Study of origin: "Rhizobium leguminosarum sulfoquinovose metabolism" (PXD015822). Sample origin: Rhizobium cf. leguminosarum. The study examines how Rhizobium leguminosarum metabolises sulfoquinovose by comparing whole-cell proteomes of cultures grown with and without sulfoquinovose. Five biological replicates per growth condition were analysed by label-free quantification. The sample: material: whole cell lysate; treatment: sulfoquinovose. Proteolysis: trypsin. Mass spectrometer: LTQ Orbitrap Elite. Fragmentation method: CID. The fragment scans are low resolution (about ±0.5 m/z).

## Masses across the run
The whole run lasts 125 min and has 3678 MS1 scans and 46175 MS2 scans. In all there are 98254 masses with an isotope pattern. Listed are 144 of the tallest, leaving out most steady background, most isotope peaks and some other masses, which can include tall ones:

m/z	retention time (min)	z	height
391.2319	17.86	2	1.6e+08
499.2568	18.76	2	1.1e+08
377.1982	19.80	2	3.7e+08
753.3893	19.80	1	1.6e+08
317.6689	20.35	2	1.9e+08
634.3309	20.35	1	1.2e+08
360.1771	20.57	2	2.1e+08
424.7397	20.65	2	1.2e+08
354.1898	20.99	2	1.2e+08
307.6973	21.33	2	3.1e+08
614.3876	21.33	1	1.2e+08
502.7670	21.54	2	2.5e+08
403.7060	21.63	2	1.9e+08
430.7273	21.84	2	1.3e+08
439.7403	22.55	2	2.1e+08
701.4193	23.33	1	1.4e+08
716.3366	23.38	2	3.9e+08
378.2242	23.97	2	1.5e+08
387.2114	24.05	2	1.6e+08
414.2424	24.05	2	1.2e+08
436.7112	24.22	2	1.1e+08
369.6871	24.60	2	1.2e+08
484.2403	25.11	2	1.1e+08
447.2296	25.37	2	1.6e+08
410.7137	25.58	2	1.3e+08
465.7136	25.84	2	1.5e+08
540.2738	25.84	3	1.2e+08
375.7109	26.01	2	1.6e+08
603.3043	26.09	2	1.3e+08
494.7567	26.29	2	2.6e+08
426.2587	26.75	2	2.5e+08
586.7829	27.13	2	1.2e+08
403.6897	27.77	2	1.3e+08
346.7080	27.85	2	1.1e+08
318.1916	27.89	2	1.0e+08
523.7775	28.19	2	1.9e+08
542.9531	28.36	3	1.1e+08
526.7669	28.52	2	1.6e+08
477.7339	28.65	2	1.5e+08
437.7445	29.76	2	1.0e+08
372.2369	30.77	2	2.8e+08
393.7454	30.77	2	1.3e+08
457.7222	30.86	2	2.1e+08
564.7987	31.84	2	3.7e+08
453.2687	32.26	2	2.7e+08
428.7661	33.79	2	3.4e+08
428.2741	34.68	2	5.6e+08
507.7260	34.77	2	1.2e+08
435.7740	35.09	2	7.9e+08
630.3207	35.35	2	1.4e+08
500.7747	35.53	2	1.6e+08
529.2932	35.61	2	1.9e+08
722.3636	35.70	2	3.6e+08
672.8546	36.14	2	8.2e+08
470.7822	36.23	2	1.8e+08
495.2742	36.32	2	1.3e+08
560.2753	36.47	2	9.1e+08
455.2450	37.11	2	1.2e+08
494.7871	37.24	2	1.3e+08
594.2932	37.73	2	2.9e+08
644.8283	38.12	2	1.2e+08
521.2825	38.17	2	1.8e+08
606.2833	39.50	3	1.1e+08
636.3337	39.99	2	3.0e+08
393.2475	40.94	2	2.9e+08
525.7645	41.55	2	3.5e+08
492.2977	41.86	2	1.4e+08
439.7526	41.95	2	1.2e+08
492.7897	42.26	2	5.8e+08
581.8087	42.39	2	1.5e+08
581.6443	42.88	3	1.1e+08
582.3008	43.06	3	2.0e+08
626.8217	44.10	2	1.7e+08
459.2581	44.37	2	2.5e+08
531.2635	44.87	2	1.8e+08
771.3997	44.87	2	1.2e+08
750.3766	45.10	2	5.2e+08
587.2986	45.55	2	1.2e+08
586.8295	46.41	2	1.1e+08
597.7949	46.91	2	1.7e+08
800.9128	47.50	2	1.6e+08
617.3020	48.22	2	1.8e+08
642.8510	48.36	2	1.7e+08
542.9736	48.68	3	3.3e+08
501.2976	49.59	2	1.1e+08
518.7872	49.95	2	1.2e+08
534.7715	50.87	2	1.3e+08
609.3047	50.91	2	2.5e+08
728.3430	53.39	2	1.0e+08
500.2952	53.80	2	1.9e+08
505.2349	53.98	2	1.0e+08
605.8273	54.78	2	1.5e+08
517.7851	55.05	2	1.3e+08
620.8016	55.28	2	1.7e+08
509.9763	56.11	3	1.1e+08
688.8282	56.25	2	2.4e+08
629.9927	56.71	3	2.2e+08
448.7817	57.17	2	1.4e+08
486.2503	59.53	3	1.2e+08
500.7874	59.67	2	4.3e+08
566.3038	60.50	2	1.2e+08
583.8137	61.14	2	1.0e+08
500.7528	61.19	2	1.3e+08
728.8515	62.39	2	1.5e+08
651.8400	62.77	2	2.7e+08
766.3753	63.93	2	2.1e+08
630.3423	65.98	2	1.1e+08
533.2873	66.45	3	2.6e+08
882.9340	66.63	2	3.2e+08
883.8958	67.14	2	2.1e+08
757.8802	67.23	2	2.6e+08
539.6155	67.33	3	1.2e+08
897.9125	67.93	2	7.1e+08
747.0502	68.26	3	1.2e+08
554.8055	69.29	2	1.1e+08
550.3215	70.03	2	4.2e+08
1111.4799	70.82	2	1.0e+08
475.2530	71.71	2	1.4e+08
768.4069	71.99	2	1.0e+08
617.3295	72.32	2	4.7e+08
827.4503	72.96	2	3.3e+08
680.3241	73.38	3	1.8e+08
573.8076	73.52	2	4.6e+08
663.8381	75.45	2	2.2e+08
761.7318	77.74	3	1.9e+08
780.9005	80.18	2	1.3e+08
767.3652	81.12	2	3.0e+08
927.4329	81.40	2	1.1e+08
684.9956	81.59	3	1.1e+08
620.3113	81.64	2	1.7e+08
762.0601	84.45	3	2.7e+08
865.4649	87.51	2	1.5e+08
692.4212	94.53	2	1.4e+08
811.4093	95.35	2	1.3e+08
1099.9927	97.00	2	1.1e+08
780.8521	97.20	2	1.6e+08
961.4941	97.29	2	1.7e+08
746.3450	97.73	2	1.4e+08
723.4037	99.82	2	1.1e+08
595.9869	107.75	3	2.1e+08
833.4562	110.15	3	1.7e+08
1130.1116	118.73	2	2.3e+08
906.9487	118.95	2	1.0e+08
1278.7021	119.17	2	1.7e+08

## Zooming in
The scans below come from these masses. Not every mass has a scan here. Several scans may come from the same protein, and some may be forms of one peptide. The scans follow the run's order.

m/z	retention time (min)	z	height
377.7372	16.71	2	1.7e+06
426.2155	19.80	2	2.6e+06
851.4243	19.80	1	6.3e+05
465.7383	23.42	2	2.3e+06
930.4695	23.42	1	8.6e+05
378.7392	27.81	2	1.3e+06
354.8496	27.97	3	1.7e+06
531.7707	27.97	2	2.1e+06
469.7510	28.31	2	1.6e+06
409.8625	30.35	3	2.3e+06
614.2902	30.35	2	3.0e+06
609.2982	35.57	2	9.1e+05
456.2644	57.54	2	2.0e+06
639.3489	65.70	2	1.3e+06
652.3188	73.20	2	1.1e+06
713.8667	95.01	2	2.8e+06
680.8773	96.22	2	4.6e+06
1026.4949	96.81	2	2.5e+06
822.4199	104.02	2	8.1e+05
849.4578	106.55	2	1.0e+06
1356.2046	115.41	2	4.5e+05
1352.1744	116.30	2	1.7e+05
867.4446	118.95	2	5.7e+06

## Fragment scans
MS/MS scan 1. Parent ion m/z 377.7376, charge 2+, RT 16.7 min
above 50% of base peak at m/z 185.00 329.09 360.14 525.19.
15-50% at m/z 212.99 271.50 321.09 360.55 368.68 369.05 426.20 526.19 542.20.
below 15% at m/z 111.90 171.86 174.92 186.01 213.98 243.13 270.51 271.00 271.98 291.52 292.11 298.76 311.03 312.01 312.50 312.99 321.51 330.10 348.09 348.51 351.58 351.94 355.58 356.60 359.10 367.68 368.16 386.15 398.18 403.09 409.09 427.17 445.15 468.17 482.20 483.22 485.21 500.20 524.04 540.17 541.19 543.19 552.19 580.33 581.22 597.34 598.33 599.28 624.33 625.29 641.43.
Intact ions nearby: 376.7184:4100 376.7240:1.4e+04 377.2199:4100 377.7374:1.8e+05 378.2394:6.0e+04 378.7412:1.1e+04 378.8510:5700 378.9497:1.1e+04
Best match: LVGRPGR
Posterior probability: 0.95
Fragment ions:
185.00 a2
329.09 y3
542.20 y5
369.05 precursor-H2O++
426.20 b4
321.09 y6++
212.99 b2
271.50 y5++
624.33 y6-NH3
580.33 b6
174.92 y1
543.19 y5 M+1
427.17 b4 M+1
581.22 b6 M+1
409.09 b4-NH3
625.29 y6-NH3 M+1
641.43 y6
485.21 y4
468.17 y4-NH3

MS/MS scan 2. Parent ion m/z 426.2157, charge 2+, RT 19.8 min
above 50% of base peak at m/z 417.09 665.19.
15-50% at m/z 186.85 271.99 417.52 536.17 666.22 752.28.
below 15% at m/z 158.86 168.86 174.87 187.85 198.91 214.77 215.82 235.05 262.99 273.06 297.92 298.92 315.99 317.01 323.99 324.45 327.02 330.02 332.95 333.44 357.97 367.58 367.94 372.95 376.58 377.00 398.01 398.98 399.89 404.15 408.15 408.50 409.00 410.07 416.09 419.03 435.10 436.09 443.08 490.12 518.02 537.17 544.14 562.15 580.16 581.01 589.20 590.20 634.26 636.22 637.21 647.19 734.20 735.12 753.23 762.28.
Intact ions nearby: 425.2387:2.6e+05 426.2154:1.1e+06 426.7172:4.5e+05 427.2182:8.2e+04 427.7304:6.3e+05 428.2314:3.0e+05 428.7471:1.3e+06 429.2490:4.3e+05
Best match: VSETYPR
Posterior probability: 0.99
Fragment ions:
665.19 y5
417.52 precursor-H2O++
536.17 y4
752.28 y6
186.85 b2
271.99 y2
666.22 y5 M+1
435.10 y3
297.92 b3-H2O
323.99 y5-H2O++
158.86 a2
537.17 y4 M+1
376.58 y6++
753.23 y6 M+1
734.20 y6-H2O
580.16 b5
562.15 b5-H2O
436.09 y3 M+1
647.19 y5-H2O
315.99 b3
735.12 y6-H2O M+1
581.01 b5 M+1

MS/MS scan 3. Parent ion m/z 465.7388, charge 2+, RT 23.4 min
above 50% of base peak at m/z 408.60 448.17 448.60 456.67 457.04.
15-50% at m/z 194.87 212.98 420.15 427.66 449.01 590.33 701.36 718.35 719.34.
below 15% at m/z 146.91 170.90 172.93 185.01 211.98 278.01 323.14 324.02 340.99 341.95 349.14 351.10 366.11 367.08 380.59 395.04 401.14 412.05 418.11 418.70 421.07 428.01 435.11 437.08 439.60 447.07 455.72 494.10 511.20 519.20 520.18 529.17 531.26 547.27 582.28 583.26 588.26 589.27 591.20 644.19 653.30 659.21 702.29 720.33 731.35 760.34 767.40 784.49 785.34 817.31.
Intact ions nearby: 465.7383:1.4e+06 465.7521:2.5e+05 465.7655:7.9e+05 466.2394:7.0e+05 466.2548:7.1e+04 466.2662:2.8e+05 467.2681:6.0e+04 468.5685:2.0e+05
Best match: NPEAVAAMK
Posterior probability: 0.99
Fragment ions:
408.60 y8++
456.67 precursor-H2O++
719.34 y7
590.33 y6
420.15 y4
519.20 y5
395.04 b4-NH3
211.98 b2
591.20 y6 M+1
349.14 y3
720.33 y7 M+1
412.05 b4
421.07 y4 M+1
278.01 y2
324.02 b3-NH3
653.30 b7
511.20 b5
494.10 b5-NH3
582.28 b6
323.14 b3-H2O

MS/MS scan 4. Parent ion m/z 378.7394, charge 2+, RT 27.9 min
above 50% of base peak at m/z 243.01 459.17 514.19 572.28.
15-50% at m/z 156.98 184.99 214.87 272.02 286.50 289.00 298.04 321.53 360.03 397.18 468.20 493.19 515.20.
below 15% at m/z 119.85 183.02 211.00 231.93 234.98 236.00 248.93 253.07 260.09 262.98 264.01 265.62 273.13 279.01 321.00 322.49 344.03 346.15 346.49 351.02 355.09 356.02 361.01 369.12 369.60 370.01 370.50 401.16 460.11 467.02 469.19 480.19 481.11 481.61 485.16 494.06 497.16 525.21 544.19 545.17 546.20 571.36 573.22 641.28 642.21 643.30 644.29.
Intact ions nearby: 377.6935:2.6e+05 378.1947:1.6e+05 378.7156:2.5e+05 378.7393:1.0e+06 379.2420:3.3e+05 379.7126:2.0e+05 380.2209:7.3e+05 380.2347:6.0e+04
Best match: ALIVAGGR
Posterior probability: 0.70
Fragment ions:
572.28 y6
459.17 y5
360.03 y4
468.20 b5
298.04 b3
289.00 y3
397.18 b4
286.50 y6++
184.99 b2
156.98 a2 or y1-H2O
272.02 y3-NH3
369.60 precursor-H2O++
573.22 y6 M+1
361.01 y4 M+1
525.21 b6
460.11 y5 M+1
469.19 b5 M+1
231.93 y2

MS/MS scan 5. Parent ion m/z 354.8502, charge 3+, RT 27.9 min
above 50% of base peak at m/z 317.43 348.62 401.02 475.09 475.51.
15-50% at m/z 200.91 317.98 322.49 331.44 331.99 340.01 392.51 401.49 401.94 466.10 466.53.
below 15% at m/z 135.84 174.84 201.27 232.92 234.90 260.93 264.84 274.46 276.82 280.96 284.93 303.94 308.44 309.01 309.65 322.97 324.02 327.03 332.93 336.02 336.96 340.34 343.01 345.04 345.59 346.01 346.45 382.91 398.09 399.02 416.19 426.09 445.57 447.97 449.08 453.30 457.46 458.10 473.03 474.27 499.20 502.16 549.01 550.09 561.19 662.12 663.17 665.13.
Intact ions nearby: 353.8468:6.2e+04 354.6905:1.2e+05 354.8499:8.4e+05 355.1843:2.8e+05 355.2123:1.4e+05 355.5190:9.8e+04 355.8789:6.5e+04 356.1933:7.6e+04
Best match: LFHYTPER
Posterior probability: 0.99
Fragment ions:
401.02 y3
475.09 y7++
348.62 precursor-H2O+++
317.43 y7+++
331.44 b5++
200.91 y3++
401.49 y6++
322.49 b5-H2O++
662.12 b5
398.09 b3
303.94 y2
260.93 b2
665.13 y5
502.16 y4
663.17 b5 M+1
399.02 b3 M+1
561.19 b4

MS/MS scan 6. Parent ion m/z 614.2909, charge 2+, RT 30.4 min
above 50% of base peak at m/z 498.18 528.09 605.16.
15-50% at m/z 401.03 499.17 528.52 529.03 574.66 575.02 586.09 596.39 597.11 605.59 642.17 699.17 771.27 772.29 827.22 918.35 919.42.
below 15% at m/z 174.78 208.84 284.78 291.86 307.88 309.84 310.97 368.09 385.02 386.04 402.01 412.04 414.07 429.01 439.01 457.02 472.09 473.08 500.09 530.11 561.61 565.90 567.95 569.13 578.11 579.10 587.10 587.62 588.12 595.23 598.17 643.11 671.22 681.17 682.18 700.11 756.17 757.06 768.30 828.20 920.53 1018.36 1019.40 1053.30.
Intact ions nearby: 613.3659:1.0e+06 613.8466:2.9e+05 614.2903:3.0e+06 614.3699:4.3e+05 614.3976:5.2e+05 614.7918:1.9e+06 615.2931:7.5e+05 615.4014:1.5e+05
Best match: GDHFELGAPER
Posterior probability: 0.99
Fragment ions:
528.09 y9++
605.16 precursor-H2O++
771.27 y7
918.35 y8
401.03 y3
642.17 y6
699.17 b6
827.22 b8
586.09 b5
919.42 y8 M+1
772.29 y7 M+1
309.84 b3
291.86 b3-H2O
457.02 b4
472.09 y4
756.17 b7
429.01 a4
643.11 y6 M+1
700.11 b6 M+1
587.10 b5 M+1
828.20 b8 M+1
439.01 b4-H2O
402.01 y3 M+1
671.22 a6
681.17 b6-H2O
1053.30 b10
757.06 b7 M+1

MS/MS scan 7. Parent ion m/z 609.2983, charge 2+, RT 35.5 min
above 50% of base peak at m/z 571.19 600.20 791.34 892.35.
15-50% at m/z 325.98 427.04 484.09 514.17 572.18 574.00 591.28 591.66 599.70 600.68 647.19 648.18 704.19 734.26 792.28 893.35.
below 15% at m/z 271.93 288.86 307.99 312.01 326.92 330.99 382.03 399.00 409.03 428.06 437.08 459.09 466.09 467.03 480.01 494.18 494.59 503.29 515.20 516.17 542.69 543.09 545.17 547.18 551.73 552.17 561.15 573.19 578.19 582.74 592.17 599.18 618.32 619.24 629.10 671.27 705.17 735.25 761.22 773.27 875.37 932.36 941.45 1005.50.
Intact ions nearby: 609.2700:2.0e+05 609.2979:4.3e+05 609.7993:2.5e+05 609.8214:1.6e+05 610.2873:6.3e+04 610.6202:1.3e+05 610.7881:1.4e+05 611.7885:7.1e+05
Best match: DPLTGYGPQNR
Posterior probability: 0.99
Fragment ions:
791.34 y7
571.19 y5
892.35 y8
600.20 precursor-H2O++
427.04 b4
647.19 b6
792.28 y7 M+1
734.26 y6
514.17 y4
893.35 y8 M+1
704.19 b7
325.98 b3
572.18 y5 M+1
484.09 b5
648.18 b6 M+1
503.29 y9++
409.03 b4-H2O
551.73 y10++
542.69 y10-H2O++
735.25 y6 M+1
466.09 b5-H2O
619.24 a6
428.06 b4 M+1
515.20 y4 M+1
307.99 b3-H2O
1005.50 y9
705.17 b7 M+1
629.10 b6-H2O
875.37 y8-NH3
467.03 b5-H2O M+1

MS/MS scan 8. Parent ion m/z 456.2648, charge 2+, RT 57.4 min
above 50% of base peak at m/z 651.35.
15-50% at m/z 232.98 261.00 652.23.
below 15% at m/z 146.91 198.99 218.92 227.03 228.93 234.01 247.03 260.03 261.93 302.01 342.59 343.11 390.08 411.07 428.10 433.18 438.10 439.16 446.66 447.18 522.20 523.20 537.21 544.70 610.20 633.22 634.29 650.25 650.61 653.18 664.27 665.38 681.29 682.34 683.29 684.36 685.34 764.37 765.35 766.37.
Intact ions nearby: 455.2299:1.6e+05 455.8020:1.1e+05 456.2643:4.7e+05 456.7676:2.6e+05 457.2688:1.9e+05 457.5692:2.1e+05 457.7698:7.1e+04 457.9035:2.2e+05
Best match: FIEYVLK
Posterior probability: 0.99
Fragment ions:
651.35 y5
232.98 a2
261.00 b2
522.20 y4
764.37 y6
765.35 b6
447.18 precursor-H2O++
390.08 b3
523.20 y4 M+1
766.37 b6 M+1

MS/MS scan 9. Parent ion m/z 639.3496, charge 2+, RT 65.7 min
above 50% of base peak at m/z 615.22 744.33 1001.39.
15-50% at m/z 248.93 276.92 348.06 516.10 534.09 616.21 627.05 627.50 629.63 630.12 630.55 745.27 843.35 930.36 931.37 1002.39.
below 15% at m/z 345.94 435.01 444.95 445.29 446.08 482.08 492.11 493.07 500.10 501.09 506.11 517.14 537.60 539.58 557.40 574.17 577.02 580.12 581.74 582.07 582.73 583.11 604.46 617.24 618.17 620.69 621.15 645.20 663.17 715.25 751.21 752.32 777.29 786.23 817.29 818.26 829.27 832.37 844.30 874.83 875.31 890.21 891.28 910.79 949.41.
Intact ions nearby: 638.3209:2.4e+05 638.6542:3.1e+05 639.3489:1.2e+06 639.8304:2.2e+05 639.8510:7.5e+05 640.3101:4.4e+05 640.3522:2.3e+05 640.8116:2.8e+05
Best match: LYASVEPMVLR
Posterior probability: 0.99
Fragment ions:
744.33 y6
1001.39 y9
615.22 y5
930.36 y8
630.12 precursor-H2O++
1002.39 y9 M+1
745.27 y6 M+1
843.35 y7
516.10 b5-H2O
616.21 y5 M+1
276.92 b2
534.09 b5
248.93 a2
931.37 y8 M+1
348.06 b3
663.17 b6
645.20 b6-H2O
844.30 y7 M+1
582.73 y10++
501.09 y9++ or y4-NH3
500.10 y4-H2O
435.01 b4
506.11 a5
891.28 b8

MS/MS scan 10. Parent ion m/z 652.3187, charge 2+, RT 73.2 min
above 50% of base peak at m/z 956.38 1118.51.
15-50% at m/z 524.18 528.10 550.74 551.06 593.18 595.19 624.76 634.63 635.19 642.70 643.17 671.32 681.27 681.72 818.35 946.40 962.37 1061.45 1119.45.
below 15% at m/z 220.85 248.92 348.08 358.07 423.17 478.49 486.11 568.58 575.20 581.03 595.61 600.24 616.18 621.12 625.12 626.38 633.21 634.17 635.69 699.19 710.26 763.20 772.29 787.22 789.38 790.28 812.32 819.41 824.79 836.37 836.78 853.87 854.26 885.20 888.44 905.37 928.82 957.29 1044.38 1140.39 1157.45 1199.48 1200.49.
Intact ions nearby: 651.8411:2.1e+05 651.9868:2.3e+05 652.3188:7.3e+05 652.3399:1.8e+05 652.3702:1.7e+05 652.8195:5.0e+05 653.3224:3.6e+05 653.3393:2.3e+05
Best match: NAGDQFFTYLK
Posterior probability: 0.99
Fragment ions:
1118.51 y9
643.17 precursor-H2O++
818.35 y6
550.74 y9-H2O++
595.19 y10++
671.32 y5
524.18 y4
1061.45 y8
946.40 y7
1119.45 y9 M+1
358.07 b4
423.17 y3
763.20 b7-NH3
616.18 b6-NH3
1157.45 b10
486.11 b5
633.21 b6
1044.38 b9
819.41 y6 M+1
1140.39 b10-NH3

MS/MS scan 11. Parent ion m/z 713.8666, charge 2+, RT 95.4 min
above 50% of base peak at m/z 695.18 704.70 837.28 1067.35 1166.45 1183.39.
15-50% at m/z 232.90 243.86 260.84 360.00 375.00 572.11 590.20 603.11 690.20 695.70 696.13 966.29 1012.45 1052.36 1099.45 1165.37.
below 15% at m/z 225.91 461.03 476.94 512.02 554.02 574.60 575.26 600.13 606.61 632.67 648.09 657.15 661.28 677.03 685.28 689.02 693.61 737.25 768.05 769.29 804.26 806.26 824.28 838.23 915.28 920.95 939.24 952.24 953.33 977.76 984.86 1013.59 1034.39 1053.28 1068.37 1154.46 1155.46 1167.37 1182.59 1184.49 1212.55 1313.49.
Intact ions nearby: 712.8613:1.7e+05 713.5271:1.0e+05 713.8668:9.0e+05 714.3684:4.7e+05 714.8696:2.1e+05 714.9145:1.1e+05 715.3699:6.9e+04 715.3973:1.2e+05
Best match: IFVTEFSDLMPK
Posterior probability: 0.99
Fragment ions:
1183.39 b10
1067.35 y9
837.28 y7
1166.45 y10
704.70 precursor-H2O++
1052.36 b9
243.86 y2
690.20 y6
966.29 y8
260.84 b2
590.20 b5
1165.37 b10-H2O
603.11 y5
360.00 b3
375.00 y3
232.90 a2
572.11 b5-H2O
806.26 b7-H2O
1053.28 b9 M+1
939.24 b8
838.23 y7 M+1
461.03 b4
1184.49 b10 M+1
657.15 y11++
225.91 y2-H2O
1034.39 b9-H2O
1068.37 y9 M+1
1313.49 y11
824.28 b7
737.25 b6
1167.37 y10 M+1

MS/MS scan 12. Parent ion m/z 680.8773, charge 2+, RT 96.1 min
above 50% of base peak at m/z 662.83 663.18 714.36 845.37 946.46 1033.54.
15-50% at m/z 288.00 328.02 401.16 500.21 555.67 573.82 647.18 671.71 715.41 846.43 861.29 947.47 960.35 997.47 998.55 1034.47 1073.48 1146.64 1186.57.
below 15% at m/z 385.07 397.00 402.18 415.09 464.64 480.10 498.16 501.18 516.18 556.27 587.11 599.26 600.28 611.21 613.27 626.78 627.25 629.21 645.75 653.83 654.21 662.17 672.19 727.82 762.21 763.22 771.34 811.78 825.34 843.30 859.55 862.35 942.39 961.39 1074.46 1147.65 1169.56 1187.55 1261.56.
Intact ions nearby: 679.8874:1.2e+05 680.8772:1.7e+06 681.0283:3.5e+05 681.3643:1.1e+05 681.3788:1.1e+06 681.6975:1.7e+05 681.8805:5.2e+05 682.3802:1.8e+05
Best match: VDLSTMDVVLLR
Posterior probability: 0.99
Fragment ions:
714.36 y6
1033.54 y9
845.37 y7
946.46 y8
401.16 y3
500.21 y4
671.71 precursor-H2O++
947.47 y8 M+1
288.00 y2
573.82 y10++
846.43 y7 M+1
861.29 b8
1034.47 y9 M+1
647.18 b6
960.35 b9
1146.64 y10
1186.57 b11
715.41 y6 M+1
1073.48 b10
328.02 b3
762.21 b7
599.26 y5
843.30 b8-H2O
415.09 b4
1187.55 b11 M+1
498.16 b5-H2O
397.00 b4-H2O
1147.65 y10 M+1
1074.46 b10 M+1
942.39 b9-H2O
501.18 y4 M+1
516.18 b5
629.21 b6-H2O
961.39 b9 M+1
862.35 b8 M+1
402.18 y3 M+1
1261.56 y11
763.22 b7 M+1
600.28 y5 M+1
1169.56 b11-NH3

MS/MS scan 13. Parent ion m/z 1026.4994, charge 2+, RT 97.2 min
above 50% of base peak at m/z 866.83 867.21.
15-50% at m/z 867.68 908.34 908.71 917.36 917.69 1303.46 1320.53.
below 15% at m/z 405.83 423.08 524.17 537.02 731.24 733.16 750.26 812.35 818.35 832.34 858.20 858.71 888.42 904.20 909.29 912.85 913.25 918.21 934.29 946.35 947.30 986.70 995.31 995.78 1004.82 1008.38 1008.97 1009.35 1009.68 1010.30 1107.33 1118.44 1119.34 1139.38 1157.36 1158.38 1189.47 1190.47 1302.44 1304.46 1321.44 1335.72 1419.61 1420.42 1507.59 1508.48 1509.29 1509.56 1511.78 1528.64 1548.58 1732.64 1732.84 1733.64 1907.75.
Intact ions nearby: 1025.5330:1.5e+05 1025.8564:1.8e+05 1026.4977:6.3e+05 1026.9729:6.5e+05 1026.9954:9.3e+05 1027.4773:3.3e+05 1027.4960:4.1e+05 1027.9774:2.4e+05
Against scan 10, the neutral mass is about 748.36 Da heavier. Shared peaks include that scan's y3, y4, y6, y7 and y9.
Best match: FATPQGFNAGDQFFTYLK
Posterior probability: 0.99
Fragment ions:
866.83 y15++
917.69 y16++
1303.46 y11
908.34 y16-H2O++
1507.59 y13
1304.46 y11 M+1
1189.47 y10
1118.44 y9
1508.48 y13 M+1
1119.34 y9 M+1
731.24 b7-H2O
946.35 y7
934.29 b9
1733.64 y15 M+1
818.35 y6
1190.47 y10 M+1
524.17 y4
1528.64 b14
1732.84 y15
947.30 y7 M+1
423.08 y3

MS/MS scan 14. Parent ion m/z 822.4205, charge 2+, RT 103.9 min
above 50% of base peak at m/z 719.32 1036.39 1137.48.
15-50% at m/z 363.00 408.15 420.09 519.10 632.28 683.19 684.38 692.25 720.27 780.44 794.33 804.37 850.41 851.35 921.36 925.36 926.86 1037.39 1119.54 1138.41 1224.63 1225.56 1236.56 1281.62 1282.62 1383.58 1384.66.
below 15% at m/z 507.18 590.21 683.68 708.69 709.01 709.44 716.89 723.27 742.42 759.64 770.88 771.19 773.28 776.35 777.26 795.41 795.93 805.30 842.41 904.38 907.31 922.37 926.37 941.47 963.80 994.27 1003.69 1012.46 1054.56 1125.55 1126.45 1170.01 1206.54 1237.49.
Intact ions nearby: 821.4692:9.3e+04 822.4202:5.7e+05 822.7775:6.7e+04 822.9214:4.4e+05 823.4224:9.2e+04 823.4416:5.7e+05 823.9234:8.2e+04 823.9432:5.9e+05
Best match: LFFVTDAMSLVGSEK
Posterior probability: 0.99
Fragment ions:
1137.48 y11
719.32 y7
1036.39 y10
850.41 y8
925.36 b8
420.09 y4
1383.58 y13
921.36 y9
363.00 y3
519.10 y5
408.15 b3
794.33 b7
1281.62 b12
1138.41 y11 M+1
1224.63 b11
632.28 y6
1236.56 y12
851.35 y8 M+1
692.25 y13++
1037.39 y10 M+1
1384.66 y13 M+1
720.27 y7 M+1
1282.62 b12 M+1
507.18 b4
922.37 y9 M+1
795.41 b7 M+1
1012.46 b9
1125.55 b10
723.27 b6
926.37 b8 M+1
1206.54 b11-H2O
1126.45 b10 M+1
907.31 b8-H2O
776.35 b7-H2O
590.21 b5-H2O
904.38 y9-NH3
1237.49 y12 M+1
994.27 b9-H2O

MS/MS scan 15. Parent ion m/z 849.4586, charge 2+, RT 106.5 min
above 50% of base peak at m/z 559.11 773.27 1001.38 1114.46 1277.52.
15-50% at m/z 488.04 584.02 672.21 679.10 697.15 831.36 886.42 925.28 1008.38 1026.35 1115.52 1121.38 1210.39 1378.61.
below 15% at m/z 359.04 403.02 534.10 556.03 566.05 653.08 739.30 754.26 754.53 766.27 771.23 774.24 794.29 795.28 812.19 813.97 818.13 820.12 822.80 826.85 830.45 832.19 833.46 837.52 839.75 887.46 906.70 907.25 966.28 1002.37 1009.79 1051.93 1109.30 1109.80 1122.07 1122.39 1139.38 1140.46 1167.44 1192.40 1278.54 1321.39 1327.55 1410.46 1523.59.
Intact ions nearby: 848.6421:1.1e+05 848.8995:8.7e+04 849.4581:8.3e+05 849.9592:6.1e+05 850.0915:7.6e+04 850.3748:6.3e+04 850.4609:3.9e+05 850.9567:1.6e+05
Best match: YGVTYLDLTLAEALR
Posterior probability: 0.99
Fragment ions:
1001.38 y9
1114.46 y10
559.11 y5
773.27 y7
1277.52 y11
672.21 y6
1378.61 y12
886.42 y8
488.04 y4
1121.38 b10-H2O
1008.38 b9-H2O
679.10 b6-H2O
1210.39 b11
1026.35 b9
584.02 b5
1115.52 y10 M+1
925.28 b8
697.15 b6
1278.54 y11 M+1
907.25 b8-H2O
1410.46 b13
1002.37 y9 M+1
359.04 y3
812.19 b7
1192.40 b11-H2O
566.05 b5-H2O
774.24 y7 M+1
1139.38 b10
1523.59 b14
887.46 y8 M+1
403.02 b4-H2O
556.03 a5
1321.39 b12-H2O
1140.46 b10 M+1
739.30 y13++

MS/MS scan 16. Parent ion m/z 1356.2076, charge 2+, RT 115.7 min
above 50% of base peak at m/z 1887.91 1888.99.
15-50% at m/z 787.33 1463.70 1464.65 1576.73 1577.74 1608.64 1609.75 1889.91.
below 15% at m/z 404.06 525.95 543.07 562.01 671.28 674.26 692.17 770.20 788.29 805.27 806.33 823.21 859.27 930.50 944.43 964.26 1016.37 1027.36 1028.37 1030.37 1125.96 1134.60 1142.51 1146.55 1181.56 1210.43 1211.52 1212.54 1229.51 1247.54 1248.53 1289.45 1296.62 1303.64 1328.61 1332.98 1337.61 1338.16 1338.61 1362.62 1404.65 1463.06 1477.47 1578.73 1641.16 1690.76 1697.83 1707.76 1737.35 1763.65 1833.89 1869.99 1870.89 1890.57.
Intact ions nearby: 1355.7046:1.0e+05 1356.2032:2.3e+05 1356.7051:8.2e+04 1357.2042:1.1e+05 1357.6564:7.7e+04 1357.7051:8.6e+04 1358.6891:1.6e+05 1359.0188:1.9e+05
Best match: SYGTTSLLPTLITDTSDASIAAIEAAK picked at isotope +1
Posterior probability: 0.90
Fragment ions:
1887.91 y19
1888.99 y19 M+1
1463.70 y15
1576.73 y16
1464.65 y15 M+1
1577.74 y16 M+1
1247.54 y13 or b12
1142.51 y23-H2O++
805.27 b8-H2O
1869.99 y19-H2O
1146.55 y12
692.17 b7-H2O
944.43 y10
1134.60 b11
1362.62 y14
823.21 b8

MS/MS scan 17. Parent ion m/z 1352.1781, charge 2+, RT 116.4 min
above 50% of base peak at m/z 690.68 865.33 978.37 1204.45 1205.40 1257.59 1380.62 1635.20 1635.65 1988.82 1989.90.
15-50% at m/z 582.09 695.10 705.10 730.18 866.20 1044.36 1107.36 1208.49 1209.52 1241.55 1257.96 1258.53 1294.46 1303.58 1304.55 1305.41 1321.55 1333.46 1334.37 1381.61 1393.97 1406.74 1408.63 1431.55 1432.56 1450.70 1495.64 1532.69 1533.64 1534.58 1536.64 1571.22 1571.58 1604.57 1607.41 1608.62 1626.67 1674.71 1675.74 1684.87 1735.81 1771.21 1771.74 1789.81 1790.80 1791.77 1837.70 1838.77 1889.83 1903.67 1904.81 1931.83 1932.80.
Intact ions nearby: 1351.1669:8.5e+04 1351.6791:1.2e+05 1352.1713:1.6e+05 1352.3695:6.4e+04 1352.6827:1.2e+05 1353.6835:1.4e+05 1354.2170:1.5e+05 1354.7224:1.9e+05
Best match: DGEIEVAGPNLAQSLTELGLIDEYR picked at isotope +1
Posterior probability: 0.65
Other possibilities: DGEIEVAGPDLAQSLTELGLIDEYR, 0.25
Fragment ions (first sequence):
1989.90 b20-H2O
865.33 y7
978.37 y8
1988.82 y18
1208.49 y10
866.20 y7 M+1
1408.63 y12
1837.70 b18
582.09 y4
1304.55 y11-NH3
1932.80 y17 M+1
1107.36 y9
1303.58 y11-H2O
1305.41 y11-NH3 M+1
1838.77 b18 M+1
1931.83 y17
1209.52 y10 M+1
695.10 y5
1294.46 b13
1536.64 y13
1321.55 y11

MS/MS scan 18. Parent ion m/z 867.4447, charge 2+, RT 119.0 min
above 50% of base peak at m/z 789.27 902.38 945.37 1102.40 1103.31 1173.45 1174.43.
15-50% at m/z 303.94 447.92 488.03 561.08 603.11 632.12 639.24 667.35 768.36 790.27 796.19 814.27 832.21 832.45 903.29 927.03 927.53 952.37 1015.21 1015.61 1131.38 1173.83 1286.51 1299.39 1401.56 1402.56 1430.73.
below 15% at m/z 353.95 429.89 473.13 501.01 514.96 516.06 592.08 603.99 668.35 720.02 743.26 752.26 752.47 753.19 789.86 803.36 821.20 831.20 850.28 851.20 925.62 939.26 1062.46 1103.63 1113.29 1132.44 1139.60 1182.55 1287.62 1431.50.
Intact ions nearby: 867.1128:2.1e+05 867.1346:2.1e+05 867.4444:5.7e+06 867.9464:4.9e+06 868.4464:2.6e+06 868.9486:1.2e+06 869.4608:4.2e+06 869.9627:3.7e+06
Best match: FGGADIASLLWDAIER
Posterior probability: 0.99
Fragment ions:
1173.45 y10
902.38 y7
1102.40 y9
789.27 y6
1103.31 y9 M+1
945.37 b10
1015.61 y8
832.21 b9
603.11 y5
903.29 y7 M+1
814.27 b9-H2O
561.08 b6
1402.56 a14
632.12 b7
303.94 y2
488.03 y4
1131.38 b11
1299.39 b13-H2O
447.92 b5
1401.56 y12
1286.51 y11
1132.44 b11 M+1
603.99 y5 M+1
1287.62 y11 M+1

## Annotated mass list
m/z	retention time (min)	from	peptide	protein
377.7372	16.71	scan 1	LVGRPGR	Chitooligosaccharide deacetylase (A0A179BR04)
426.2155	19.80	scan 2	VSETYPR	Chitooligosaccharide deacetylase (A0A179BR04)
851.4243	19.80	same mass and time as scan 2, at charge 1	VSETYPR	Chitooligosaccharide deacetylase (A0A179BR04)
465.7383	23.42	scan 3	NPEAVAAMK	Chitooligosaccharide deacetylase (A0A179BR04)
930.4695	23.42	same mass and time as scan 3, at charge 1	NPEAVAAMK	Chitooligosaccharide deacetylase (A0A179BR04)
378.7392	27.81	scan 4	ALIVAGGR (uncertain)	nagA, if the peptide is right
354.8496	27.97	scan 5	LFHYTPER	gshB
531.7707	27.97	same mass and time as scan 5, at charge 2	LFHYTPER	gshB
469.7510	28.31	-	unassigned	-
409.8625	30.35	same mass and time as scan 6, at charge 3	GDHFELGAPER	gshB
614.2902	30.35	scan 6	GDHFELGAPER	gshB
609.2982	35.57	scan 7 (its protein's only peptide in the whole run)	DPLTGYGPQNR	O-antigen ligase (A0A7X0DWE2) (rests on one peptide)
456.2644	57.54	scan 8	FIEYVLK	Chitooligosaccharide deacetylase (A0A179BR04)
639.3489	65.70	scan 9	LYASVEPMVLR	gshB
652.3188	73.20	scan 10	NAGDQFFTYLK	Chitooligosaccharide deacetylase (A0A179BR04)
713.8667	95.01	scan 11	IFVTEFSDLMPK	gshB
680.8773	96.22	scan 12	VDLSTMDVVLLR	gshB
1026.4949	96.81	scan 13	FATPQGFNAGDQFFTYLK	Chitooligosaccharide deacetylase (A0A179BR04)
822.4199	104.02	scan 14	LFFVTDAMSLVGSEK	nagA
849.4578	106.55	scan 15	YGVTYLDLTLAEALR	nagA
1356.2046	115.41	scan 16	SYGTTSLLPTLITDTSDASIAAIEAAK picked at isotope +1	nagA
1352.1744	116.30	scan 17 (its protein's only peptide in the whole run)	DGEIEVAGPNLAQSLTELGLIDEYR picked at isotope +1 (uncertain)	Deaminase (A0A154IL15), if the peptide is right (rests on one peptide)
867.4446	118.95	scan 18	FGGADIASLLWDAIER	gshB

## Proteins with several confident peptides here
- Scans 1, 2, 3, 8, 10 and 13: 6 peptides of Chitooligosaccharide deacetylase (A4U53_02810, A0A179BR04, Rhizobium leguminosarum). These scans cover residues 2-8, 110-118, 220-237, 263-269 and 276-282 of its 307 residues.
- Scans 5, 6, 9, 11, 12 and 18: 6 peptides of Glutathione synthetase (gshB, A0A1L3ZDA9, Rhizobium leguminosarum). These scans cover residues 38-45, 53-63, 67-89, 128-139 and 297-312 of its 315 residues.
- Scans 14, 15 and 16: 3 peptides of N-acetylglucosamine-6-phosphate deacetylase (nagA, A0A8I2GQC1, Rhizobium leguminosarum). These scans cover residues 87-113, 269-283 and 324-338 of its 383 residues. Scan 4 may belong here too.